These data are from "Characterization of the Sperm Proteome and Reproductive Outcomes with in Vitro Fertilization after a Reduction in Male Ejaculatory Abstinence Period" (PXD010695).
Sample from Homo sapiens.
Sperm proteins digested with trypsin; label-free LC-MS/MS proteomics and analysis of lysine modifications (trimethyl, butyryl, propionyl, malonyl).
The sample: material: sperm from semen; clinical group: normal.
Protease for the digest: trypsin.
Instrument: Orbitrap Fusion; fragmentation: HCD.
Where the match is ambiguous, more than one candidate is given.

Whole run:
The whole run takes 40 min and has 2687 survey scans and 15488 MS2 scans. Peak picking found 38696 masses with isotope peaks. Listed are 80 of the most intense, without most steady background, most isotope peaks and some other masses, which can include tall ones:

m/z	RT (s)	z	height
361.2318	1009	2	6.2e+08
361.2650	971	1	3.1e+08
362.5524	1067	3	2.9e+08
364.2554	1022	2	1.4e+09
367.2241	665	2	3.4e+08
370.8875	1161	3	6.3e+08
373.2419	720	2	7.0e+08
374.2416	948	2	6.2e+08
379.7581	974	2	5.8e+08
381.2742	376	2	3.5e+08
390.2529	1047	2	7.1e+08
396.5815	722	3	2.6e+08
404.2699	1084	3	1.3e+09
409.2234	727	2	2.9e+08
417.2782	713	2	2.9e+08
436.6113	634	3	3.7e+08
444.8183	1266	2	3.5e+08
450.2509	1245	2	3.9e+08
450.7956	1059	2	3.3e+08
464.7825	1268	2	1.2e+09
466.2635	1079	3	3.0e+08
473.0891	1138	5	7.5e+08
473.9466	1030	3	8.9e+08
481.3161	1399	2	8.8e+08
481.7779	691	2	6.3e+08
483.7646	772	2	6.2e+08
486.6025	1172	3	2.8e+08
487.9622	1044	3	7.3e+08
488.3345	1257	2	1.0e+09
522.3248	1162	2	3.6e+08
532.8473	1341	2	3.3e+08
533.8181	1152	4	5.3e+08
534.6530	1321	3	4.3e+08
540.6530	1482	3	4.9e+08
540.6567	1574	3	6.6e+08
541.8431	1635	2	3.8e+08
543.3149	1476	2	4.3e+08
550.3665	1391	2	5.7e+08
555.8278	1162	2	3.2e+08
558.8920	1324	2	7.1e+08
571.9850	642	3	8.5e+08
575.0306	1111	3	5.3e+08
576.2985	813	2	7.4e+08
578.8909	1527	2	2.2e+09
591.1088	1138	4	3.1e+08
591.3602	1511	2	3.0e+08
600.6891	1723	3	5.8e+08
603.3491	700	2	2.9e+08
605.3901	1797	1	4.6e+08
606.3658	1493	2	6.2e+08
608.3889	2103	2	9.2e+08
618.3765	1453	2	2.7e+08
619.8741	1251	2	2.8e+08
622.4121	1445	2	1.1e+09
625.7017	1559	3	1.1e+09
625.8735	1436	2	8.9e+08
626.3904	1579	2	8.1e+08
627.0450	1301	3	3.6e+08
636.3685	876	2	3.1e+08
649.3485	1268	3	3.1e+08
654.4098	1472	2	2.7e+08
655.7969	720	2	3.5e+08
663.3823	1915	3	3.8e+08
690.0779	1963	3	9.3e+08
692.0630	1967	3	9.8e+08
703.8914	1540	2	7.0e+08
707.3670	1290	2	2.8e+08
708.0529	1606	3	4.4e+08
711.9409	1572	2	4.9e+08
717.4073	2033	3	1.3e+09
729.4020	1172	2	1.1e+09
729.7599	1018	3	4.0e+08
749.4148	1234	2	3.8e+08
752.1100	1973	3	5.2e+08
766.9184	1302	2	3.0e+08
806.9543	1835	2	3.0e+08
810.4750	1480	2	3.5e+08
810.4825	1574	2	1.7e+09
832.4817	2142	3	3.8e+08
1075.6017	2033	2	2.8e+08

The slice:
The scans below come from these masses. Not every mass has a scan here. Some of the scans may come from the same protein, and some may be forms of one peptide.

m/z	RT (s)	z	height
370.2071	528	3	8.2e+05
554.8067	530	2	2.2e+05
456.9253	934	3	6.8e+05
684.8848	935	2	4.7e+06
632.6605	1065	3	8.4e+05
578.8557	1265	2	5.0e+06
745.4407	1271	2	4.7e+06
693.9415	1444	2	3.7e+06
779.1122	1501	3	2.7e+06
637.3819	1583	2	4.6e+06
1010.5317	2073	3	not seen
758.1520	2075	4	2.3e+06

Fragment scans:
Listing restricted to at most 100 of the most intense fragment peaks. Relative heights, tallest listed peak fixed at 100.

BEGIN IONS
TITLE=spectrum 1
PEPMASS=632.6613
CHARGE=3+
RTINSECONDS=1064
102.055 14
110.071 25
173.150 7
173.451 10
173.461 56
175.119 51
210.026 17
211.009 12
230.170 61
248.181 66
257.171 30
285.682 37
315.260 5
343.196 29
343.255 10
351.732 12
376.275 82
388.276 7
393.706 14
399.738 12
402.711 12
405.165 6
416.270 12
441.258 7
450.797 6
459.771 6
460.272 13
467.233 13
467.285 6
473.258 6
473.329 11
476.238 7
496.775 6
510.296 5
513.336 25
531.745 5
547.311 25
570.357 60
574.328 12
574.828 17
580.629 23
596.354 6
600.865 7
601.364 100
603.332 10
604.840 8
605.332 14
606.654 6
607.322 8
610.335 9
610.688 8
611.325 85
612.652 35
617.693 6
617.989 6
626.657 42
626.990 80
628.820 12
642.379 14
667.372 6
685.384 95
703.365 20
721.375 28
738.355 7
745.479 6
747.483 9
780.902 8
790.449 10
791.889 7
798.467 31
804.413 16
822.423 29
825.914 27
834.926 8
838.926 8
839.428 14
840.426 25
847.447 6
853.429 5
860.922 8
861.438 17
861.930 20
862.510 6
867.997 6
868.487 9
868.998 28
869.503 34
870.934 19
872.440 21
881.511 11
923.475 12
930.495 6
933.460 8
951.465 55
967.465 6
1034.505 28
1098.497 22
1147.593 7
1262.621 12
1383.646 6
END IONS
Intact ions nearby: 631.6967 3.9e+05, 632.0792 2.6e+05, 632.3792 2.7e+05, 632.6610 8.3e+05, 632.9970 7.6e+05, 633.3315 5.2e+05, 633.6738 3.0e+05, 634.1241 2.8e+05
Explained peaks:
376.275,y1 +K[TMT6plex]
513.336,y2 +H
257.171,y2 2+
570.357,y3 +G
285.682,y3 2+
685.384,y4 +N[Deamidated]
343.196,y4 2+
798.467,y5 +I
399.738,y5 2+
473.258,y6 2+ +M[Oxidation]
1262.621,y9 +STE
416.270,b2 +[TMT6plex]-SV
547.311,b3 +M
721.375,b5 +SS
822.423,b6 +T
951.465,b7 +E
1098.497,b8 +M[Oxidation]
1383.646,b11 +IN[Deamidated]G
667.372,y4-H2O
441.258,y6-CH4SO 2+
703.365,b5-H2O
804.413,b6-H2O
933.460,b7-H2O
1034.505,b8-CH4SO
1147.593,b9-CH4SO
388.276,a2
923.475,a7
611.325,prec-CH4SO 3+
626.657,prec-H2O 3+
102.055,immonium E
110.071,immonium H
230.170,cleaved tag
626.990,prec-H2O 3+ 13C
Assignment: [TMT6plex]-SVMSSTEM[Oxidation]IN[Deamidated]GHK[TMT6plex] (confident)
Source protein: DnaJ homolog subfamily B member 8 (DNAJB8, Q8NHS0)

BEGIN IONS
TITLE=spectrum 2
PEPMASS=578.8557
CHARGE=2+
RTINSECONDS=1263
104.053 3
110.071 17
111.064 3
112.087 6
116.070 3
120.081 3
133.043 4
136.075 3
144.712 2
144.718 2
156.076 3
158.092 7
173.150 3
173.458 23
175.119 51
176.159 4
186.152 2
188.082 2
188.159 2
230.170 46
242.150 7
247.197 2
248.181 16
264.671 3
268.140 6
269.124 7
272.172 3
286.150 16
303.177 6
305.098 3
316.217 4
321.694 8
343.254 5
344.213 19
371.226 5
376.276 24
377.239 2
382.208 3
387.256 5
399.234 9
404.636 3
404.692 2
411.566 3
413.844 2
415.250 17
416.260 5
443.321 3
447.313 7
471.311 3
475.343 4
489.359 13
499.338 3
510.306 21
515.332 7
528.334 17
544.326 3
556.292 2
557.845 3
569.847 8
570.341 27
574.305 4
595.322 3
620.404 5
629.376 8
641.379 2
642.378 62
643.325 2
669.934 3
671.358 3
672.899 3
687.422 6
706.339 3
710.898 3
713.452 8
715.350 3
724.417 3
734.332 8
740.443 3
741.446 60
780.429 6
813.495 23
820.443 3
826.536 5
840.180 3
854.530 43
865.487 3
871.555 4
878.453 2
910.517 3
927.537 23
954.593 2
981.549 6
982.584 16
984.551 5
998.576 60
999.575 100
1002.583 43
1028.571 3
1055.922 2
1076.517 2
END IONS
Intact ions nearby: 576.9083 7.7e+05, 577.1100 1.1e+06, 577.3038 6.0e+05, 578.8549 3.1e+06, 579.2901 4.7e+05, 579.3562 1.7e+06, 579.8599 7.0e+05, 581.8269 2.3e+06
Explained peaks:
175.119,y1 +R
303.177,y2 +Q
416.260,y3 +L
515.332,y4 +V
629.376,y5 +N
813.495,y7 +AL
344.213,b1 +[TMT6plex]-N
415.250,b2 +A
528.334,b3 +L
642.378,b4 +N
741.446,b5 +V
854.530,b6 +L
982.584,b7 +Q
158.092,y1-NH3
286.150,y2-NH3
399.234,y3-NH3
724.417,b5-NH3
316.217,a1
387.256,a2
713.452,a5
826.536,a6
954.593,a7
569.847,prec-H2O 2+
570.341,prec-NH3 2+
112.087,immonium R-NH3
230.170,cleaved tag
Assignment: [TMT6plex]-NALNVLQR (confident)
Source protein: Exocyst complex component 2 (EXOC2, Q96KP1)

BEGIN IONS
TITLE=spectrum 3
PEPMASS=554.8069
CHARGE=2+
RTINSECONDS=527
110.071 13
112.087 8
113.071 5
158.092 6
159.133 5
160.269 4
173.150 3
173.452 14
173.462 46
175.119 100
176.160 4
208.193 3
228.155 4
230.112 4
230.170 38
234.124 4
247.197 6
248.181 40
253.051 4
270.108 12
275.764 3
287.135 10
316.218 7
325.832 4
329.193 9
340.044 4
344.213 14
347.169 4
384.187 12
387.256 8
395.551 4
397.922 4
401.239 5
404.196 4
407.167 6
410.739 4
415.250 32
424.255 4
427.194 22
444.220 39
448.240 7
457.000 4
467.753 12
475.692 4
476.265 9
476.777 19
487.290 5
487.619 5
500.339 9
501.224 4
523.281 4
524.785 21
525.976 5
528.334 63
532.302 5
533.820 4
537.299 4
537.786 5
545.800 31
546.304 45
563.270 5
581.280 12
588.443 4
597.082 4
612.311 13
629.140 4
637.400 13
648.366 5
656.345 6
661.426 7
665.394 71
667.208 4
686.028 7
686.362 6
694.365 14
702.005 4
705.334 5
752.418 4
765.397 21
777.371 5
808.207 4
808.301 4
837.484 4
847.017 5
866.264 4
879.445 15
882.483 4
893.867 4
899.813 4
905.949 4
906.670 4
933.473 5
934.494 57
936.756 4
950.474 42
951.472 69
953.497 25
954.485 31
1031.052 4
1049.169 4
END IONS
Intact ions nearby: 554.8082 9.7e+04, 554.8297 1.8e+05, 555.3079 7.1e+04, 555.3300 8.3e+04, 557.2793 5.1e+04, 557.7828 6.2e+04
Explained peaks:
175.119,y1 +R
347.169,y3 +GD
444.220,y4 +P
581.280,y5 +H
694.365,y6 +I
765.397,y7 +A
344.213,b1 +[TMT6plex]-N
415.250,b2 +A
528.334,b3 +I
665.394,b4 +H
934.494,b7 +PGD
467.753,b7 2+
158.092,y1-NH3
427.194,y4-NH3
563.270,y5-H2O
648.366,b4-NH3
316.218,a1
387.256,a2
500.339,a3
637.400,a4
545.800,prec-H2O 2+
270.108,internal PGD
407.167,internal HPGD
110.071,immonium H
112.087,immonium R-NH3
230.170,cleaved tag
Assignment: [TMT6plex]-NAIHPGDR (confident)
Source protein: LIM domain kinase 2 (LIMK2, P53671)

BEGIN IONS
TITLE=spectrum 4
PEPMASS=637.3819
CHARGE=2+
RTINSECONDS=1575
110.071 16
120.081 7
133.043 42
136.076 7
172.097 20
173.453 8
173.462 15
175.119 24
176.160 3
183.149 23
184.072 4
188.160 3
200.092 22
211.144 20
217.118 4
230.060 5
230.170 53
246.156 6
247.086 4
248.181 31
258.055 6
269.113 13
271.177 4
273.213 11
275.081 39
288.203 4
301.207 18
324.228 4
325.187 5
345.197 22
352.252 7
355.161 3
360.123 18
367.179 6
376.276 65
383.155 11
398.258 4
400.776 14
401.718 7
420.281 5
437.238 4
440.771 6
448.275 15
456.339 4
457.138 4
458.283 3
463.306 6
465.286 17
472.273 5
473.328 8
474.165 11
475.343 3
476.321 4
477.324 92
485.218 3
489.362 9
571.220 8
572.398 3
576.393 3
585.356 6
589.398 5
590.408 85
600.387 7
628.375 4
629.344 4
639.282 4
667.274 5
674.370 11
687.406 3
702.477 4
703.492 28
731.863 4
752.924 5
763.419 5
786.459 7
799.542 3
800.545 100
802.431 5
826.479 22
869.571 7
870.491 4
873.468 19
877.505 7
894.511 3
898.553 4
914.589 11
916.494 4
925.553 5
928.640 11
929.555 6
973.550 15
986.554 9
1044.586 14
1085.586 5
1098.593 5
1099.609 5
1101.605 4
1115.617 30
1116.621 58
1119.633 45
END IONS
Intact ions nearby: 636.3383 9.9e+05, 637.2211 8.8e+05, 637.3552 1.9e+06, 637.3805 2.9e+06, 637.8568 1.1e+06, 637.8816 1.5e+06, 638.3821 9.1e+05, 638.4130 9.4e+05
Explained peaks:
175.119,y1 +R
288.203,y2 +L
600.387,y5 +QAL
826.479,y7 +PE
973.550,y8 +F
301.207,b1 +[TMT6plex]-A
448.275,b2 +F
674.370,b4 +PE
802.431,b5 +Q
873.468,b6 +A
986.554,b7 +L
271.177,y2-NH3
273.213,a1
420.281,a2
628.375,prec-H2O 2+
120.081,immonium F
230.170,cleaved tag
Assignment: [TMT6plex]-AFPEQALLR (fairly confident)
Source protein: DIS3-like exonuclease 2 (DIS3L2, Q8IYB7)

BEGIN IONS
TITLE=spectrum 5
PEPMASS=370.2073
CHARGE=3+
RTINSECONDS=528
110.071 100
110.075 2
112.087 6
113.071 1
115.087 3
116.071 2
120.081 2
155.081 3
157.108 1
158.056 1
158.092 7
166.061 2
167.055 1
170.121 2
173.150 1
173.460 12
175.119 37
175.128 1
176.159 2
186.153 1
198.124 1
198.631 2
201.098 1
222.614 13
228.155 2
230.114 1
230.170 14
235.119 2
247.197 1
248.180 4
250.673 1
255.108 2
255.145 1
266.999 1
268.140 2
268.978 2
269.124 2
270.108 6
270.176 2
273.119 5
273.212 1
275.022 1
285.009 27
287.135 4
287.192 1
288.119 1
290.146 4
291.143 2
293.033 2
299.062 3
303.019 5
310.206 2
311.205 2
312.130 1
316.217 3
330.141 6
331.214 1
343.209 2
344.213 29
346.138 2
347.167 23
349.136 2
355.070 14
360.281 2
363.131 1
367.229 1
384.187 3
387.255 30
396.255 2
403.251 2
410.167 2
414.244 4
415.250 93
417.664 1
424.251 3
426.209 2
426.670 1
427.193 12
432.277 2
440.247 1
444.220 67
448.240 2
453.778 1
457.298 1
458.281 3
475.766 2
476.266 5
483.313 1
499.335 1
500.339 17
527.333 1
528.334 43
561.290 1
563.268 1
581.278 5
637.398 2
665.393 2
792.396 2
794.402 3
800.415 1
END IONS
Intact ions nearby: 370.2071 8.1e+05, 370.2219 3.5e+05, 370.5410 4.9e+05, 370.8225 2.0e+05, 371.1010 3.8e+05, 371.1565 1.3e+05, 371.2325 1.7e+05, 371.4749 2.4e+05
Same neutral mass as scan 3, in a different charge state and at about the same time. The peaks in common include that scan's b1, b2, b3, b4, y1, y3, y4 and y5.
Explained peaks:
175.119,y1 +R
290.146,y2 +D
347.167,y3 +G
444.220,y4 +P
222.614,y4 2+
581.278,y5 +H
291.143,y5 2+
344.213,b1 +[TMT6plex]-N
415.250,b2 +A
528.334,b3 +I
665.393,b4 +H
157.108,y1-H2O
158.092,y1-NH3
273.119,y2-NH3
330.141,y3-NH3
426.209,y4-H2O
427.193,y4-NH3
563.268,y5-H2O
316.217,a1
387.255,a2
500.339,a3
637.398,a4
155.081,internal PG
235.119,internal HP
270.108,internal PGD
110.071,immonium H
112.087,immonium R-NH3
230.170,cleaved tag
Assignment: [TMT6plex]-NAIHPGDR (confident)
Source protein: LIM domain kinase 2 (LIMK2, P53671)

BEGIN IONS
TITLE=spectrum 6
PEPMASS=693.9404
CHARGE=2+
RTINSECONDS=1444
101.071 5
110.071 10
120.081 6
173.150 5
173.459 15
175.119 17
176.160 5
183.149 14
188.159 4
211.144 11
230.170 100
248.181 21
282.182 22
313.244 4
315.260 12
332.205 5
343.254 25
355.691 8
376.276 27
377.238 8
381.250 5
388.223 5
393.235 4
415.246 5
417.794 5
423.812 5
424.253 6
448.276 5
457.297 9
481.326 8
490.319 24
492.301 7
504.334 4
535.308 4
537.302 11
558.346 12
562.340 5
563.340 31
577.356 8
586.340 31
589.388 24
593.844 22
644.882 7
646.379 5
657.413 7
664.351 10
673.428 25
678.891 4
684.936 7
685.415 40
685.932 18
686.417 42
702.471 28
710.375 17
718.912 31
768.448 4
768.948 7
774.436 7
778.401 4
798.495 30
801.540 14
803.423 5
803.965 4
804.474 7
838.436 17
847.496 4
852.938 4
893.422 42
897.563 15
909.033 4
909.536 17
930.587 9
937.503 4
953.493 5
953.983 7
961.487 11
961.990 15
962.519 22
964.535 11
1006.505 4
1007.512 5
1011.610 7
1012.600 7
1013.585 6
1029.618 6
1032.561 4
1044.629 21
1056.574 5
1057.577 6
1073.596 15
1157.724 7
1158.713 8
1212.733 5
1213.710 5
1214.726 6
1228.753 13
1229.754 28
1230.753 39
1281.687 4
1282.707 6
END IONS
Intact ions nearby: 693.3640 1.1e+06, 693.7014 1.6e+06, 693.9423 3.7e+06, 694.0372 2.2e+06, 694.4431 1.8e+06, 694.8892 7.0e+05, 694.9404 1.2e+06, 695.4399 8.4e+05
Explained peaks:
376.276,y1 +K[TMT6plex]
490.319,y2 +N
589.388,y3 +V
702.471,y4 +I
801.540,y5 +V
930.587,y6 +E
1044.629,y7 +N
343.254,b1 +[TMT6plex]-L
457.297,b2 +N
586.340,b3 +E
685.415,b4 +V
798.495,b5 +I
897.563,b6 +V
1011.610,b7 +N
315.260,a1
558.346,a3
657.413,a4
684.936,prec-H2O 2+
230.170,cleaved tag
Assignment: [TMT6plex]-LNEVIVNK[TMT6plex] (confident)
Source protein: Solute carrier family 12 member 6 (SLC12A6, Q9UHW9)

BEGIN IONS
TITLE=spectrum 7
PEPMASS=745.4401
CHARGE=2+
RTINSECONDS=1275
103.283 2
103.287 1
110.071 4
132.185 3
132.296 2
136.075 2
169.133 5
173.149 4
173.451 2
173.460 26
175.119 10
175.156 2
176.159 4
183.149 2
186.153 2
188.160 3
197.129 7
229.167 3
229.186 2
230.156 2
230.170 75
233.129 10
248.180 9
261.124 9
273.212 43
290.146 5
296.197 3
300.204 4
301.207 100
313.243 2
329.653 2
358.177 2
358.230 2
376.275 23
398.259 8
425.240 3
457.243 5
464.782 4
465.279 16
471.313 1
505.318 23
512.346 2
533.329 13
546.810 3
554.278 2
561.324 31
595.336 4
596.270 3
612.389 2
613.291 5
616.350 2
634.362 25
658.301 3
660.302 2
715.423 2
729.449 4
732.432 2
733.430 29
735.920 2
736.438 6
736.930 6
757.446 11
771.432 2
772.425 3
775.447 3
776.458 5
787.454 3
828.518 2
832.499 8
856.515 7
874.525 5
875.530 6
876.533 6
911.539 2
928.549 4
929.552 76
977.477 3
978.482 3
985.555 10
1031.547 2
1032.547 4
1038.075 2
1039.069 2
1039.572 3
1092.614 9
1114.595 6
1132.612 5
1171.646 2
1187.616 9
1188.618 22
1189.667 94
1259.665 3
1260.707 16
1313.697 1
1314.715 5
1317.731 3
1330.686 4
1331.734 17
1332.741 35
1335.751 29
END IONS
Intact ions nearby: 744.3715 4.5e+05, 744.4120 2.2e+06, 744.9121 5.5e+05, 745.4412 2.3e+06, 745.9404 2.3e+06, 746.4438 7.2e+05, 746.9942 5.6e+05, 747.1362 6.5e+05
Explained peaks:
376.275,y1 +K[TMT6plex]
505.318,y2 +E
634.362,y3 +E
733.430,y4 +V
832.499,y5 +V
929.552,y6 +P
465.279,y6 2+
1092.614,y7 +Y
546.810,y7 2+
1189.667,y8 +P
595.336,y8 2+
301.207,b1 +[TMT6plex]-A
398.259,b2 +P
561.324,b3 +Y
757.446,b5 +PV
856.515,b6 +V
985.555,b7 +E
1114.595,b8 +E
616.350,y3-H2O
715.423,y4-H2O
911.539,y6-H2O
1171.646,y8-H2O
273.212,a1
533.329,a3
729.449,a5
828.518,a6
736.438,prec-H2O 2+
736.930,prec-NH3 2+
169.133,internal PV-CO
197.129,internal PV
233.129,internal PY-CO
261.124,internal PY
296.197,internal PVV
358.177,internal PYP
425.240,internal PVVE
457.243,internal PYPV
554.278,internal PVVEE
136.075,immonium Y
230.170,cleaved tag
Assignment: [TMT6plex]-APYPVVEEK[TMT6plex] (confident)
Source protein: F-box/WD repeat-containing protein 9 (FBXW9, Q5XUX1)

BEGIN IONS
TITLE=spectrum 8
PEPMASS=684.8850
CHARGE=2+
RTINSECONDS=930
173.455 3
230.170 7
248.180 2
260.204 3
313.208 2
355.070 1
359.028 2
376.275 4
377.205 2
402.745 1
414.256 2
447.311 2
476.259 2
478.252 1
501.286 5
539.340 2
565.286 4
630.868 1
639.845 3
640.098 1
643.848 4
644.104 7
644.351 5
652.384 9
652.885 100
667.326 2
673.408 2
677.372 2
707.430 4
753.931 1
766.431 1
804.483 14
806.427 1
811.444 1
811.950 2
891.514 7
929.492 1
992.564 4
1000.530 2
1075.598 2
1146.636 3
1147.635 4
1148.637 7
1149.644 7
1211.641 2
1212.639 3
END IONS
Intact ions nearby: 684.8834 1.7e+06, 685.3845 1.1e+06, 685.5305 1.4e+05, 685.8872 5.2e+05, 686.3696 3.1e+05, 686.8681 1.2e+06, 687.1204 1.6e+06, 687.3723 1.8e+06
Explained peaks:
376.275,y1 +K[TMT6plex]
539.340,y2 +Y
707.430,y4 +PA
804.483,y5 +P
402.745,y5 2+
891.514,y6 +S
992.564,y7 +T
377.205,b1 +[TMT6plex]-M[Oxidation]
478.252,b2 +T
565.286,b3 +S
414.256,b2-CH4SO
501.286,b3-CH4SO
766.431,b6-CH4SO
929.492,b7-CH4SO
652.885,prec-CH4SO 2+
230.170,cleaved tag
Assignment: [TMT6plex]-M[Oxidation]TSPPAYK[TMT6plex] (confident)
Source protein: Transketolase-like protein 2 (TKTL2, Q9H0I9)

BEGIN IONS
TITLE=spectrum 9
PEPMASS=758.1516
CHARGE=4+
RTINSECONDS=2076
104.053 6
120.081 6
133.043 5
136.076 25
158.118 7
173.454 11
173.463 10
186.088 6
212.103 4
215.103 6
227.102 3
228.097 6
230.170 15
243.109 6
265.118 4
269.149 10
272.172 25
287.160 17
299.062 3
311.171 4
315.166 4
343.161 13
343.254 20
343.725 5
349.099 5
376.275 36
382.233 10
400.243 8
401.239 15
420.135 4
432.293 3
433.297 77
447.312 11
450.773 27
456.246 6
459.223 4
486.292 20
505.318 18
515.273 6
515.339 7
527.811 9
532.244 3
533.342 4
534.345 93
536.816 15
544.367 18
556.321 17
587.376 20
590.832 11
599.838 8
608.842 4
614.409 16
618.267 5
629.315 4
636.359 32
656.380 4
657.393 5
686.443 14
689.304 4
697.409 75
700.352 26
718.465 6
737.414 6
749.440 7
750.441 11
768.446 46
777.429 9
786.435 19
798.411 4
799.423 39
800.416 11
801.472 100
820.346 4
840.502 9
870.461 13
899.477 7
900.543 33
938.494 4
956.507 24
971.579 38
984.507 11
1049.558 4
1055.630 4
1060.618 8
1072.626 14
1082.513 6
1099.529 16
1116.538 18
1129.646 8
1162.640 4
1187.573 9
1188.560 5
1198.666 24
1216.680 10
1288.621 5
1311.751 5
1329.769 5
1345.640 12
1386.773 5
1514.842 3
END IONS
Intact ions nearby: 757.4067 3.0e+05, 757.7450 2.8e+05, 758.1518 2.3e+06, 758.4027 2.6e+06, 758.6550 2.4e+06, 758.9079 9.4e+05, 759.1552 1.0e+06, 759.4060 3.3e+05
Explained peaks:
376.275,y1 +K[TMT6plex]
433.297,y2 +G
534.345,y3 +T
697.409,y4 +Y
768.446,y5 +A
956.507,y7 +GM
1116.538,y8 +C[Carbamidomethyl]
1187.573,y9 +A
1288.621,y10 +T
1345.640,y11 +G
343.254,b1 +[TMT6plex]-L
587.376,b3 +PF
686.443,b4 +V
801.472,b5 +D
900.543,b6 +V
971.579,b7 +A
1072.626,b8 +T
1129.646,b9 +G
1216.680,b10 +S
1329.769,b11 +L
1386.773,b12 +G
1514.842,b13 +Q
750.441,y5-H2O
938.494,y7-H2O
1198.666,b10-H2O
1311.751,b11-H2O
186.088,internal GQ
215.103,internal VD
243.109,internal GQG
265.118,internal YT
315.166,internal GSLG
349.099,internal C[Carbamidomethyl]GM
420.135,internal AC[Carbamidomethyl]GM
459.223,internal PFVD
104.053,immonium M
120.081,immonium F
133.043,immonium C(cam)
136.076,immonium Y
230.170,cleaved tag
Assignment: [TMT6plex]-LPFVDVATGSLGQGLGTAC[Carbamidomethyl]GMAYTGK[TMT6plex] (confident)
Source protein: Transketolase-like protein 2 (TKTL2, Q9H0I9)

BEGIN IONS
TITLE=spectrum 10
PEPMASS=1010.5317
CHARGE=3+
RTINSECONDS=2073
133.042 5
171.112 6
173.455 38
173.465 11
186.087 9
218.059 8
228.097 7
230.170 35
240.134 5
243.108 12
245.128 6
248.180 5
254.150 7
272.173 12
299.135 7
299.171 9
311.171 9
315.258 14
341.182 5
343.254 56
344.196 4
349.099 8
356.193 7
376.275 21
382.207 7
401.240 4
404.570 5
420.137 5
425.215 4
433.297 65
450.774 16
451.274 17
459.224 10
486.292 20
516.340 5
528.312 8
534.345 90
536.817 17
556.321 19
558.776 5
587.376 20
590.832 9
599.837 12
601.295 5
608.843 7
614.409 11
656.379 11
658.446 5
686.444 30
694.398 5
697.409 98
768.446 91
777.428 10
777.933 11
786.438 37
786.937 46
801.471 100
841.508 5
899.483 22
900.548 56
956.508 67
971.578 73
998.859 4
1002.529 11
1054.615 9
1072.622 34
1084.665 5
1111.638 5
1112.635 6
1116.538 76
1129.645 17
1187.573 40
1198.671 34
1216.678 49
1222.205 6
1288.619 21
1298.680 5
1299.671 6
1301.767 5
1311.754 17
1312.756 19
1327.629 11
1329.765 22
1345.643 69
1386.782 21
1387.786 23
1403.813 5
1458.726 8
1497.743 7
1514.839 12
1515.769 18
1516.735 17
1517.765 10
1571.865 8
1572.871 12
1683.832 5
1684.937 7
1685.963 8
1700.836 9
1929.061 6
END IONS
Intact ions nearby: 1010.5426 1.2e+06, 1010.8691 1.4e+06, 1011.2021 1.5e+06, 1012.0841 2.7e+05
Same neutral mass as scan 9, in a different charge state and at about the same time. The peaks in common include that scan's y3, y4, y5, y7, y8, y9, y10 and y11.
Explained peaks:
376.275,y1 +K[TMT6plex]
433.297,y2 +G
534.345,y3 +T
697.409,y4 +Y
768.446,y5 +A
899.483,y6 +M
956.508,y7 +G
1116.538,y8 +C[Carbamidomethyl]
558.776,y8 2+
1187.573,y9 +A
1288.619,y10 +T
1345.643,y11 +G
1458.726,y12 +L
1700.836,y15 +GQG
343.254,b1 +[TMT6plex]-L
587.376,b3 +PF
686.444,b4 +V
801.471,b5 +D
971.578,b7 +VA
1072.622,b8 +T
1129.645,b9 +G
1216.678,b10 +S
1329.765,b11 +L
1386.782,b12 +G
1514.839,b13 +Q
1571.865,b14 +G
1684.937,b15 +L
516.340,y3-H2O
1327.629,y11-H2O
1497.743,y13-H2O
1054.615,b8-H2O
1111.638,b9-H2O
1198.671,b10-H2O
1311.754,b11-H2O
315.258,a1
658.446,a4
1301.767,a11
171.112,internal VA
186.087,internal GQ
218.059,internal C[Carbamidomethyl]G
243.108,internal GQG
245.128,internal PF
299.171,internal LGQ
344.196,internal PFV
349.099,internal C[Carbamidomethyl]GM
356.193,internal LGQG
420.137,internal AC[Carbamidomethyl]GM
459.224,internal PFVD
133.042,immonium C(cam)
230.170,cleaved tag
1112.635,b9-H2O 13C
1312.756,b11-H2O 13C
1387.786,b12 13C
1572.871,b14 13C
Assignment: [TMT6plex]-LPFVDVATGSLGQGLGTAC[Carbamidomethyl]GMAYTGK[TMT6plex] (confident)
Source protein: Transketolase-like protein 2 (TKTL2, Q9H0I9)

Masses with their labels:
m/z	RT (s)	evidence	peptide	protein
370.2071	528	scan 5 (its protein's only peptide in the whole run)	[TMT6plex]-NAIHPGDR	LIMK2 (rests on one peptide)
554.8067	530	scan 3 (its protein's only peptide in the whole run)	[TMT6plex]-NAIHPGDR	LIMK2 (rests on one peptide)
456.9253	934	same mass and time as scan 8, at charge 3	[TMT6plex]-M[Oxidation]TSPPAYK[TMT6plex]	TKTL2
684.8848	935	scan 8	[TMT6plex]-M[Oxidation]TSPPAYK[TMT6plex]	TKTL2
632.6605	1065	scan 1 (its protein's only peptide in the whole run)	[TMT6plex]-SVMSSTEM[Oxidation]IN[Deamidated]GHK[TMT6plex]	DNAJB8 (rests on one peptide)
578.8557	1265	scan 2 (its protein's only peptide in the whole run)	[TMT6plex]-NALNVLQR	EXOC2 (rests on one peptide)
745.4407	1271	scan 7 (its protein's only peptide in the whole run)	[TMT6plex]-APYPVVEEK[TMT6plex]	FBXW9 (rests on one peptide)
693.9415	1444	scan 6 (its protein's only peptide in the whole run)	[TMT6plex]-LNEVIVNK[TMT6plex]	SLC12A6 (rests on one peptide)
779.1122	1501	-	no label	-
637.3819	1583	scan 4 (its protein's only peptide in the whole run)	[TMT6plex]-AFPEQALLR	DIS3L2 (rests on one peptide)
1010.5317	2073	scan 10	[TMT6plex]-LPFVDVATGSLGQGLGTAC[Carbamidomethyl]GMAYTGK[TMT6plex]	TKTL2
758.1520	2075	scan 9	[TMT6plex]-LPFVDVATGSLGQGLGTAC[Carbamidomethyl]GMAYTGK[TMT6plex]	TKTL2

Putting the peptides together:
- Scans 8, 9 and 10: 2 peptides of Transketolase-like protein 2 (TKTL2, Q9H0I9). These scans cover residues 116-141 and 307-314 of its 626 residues.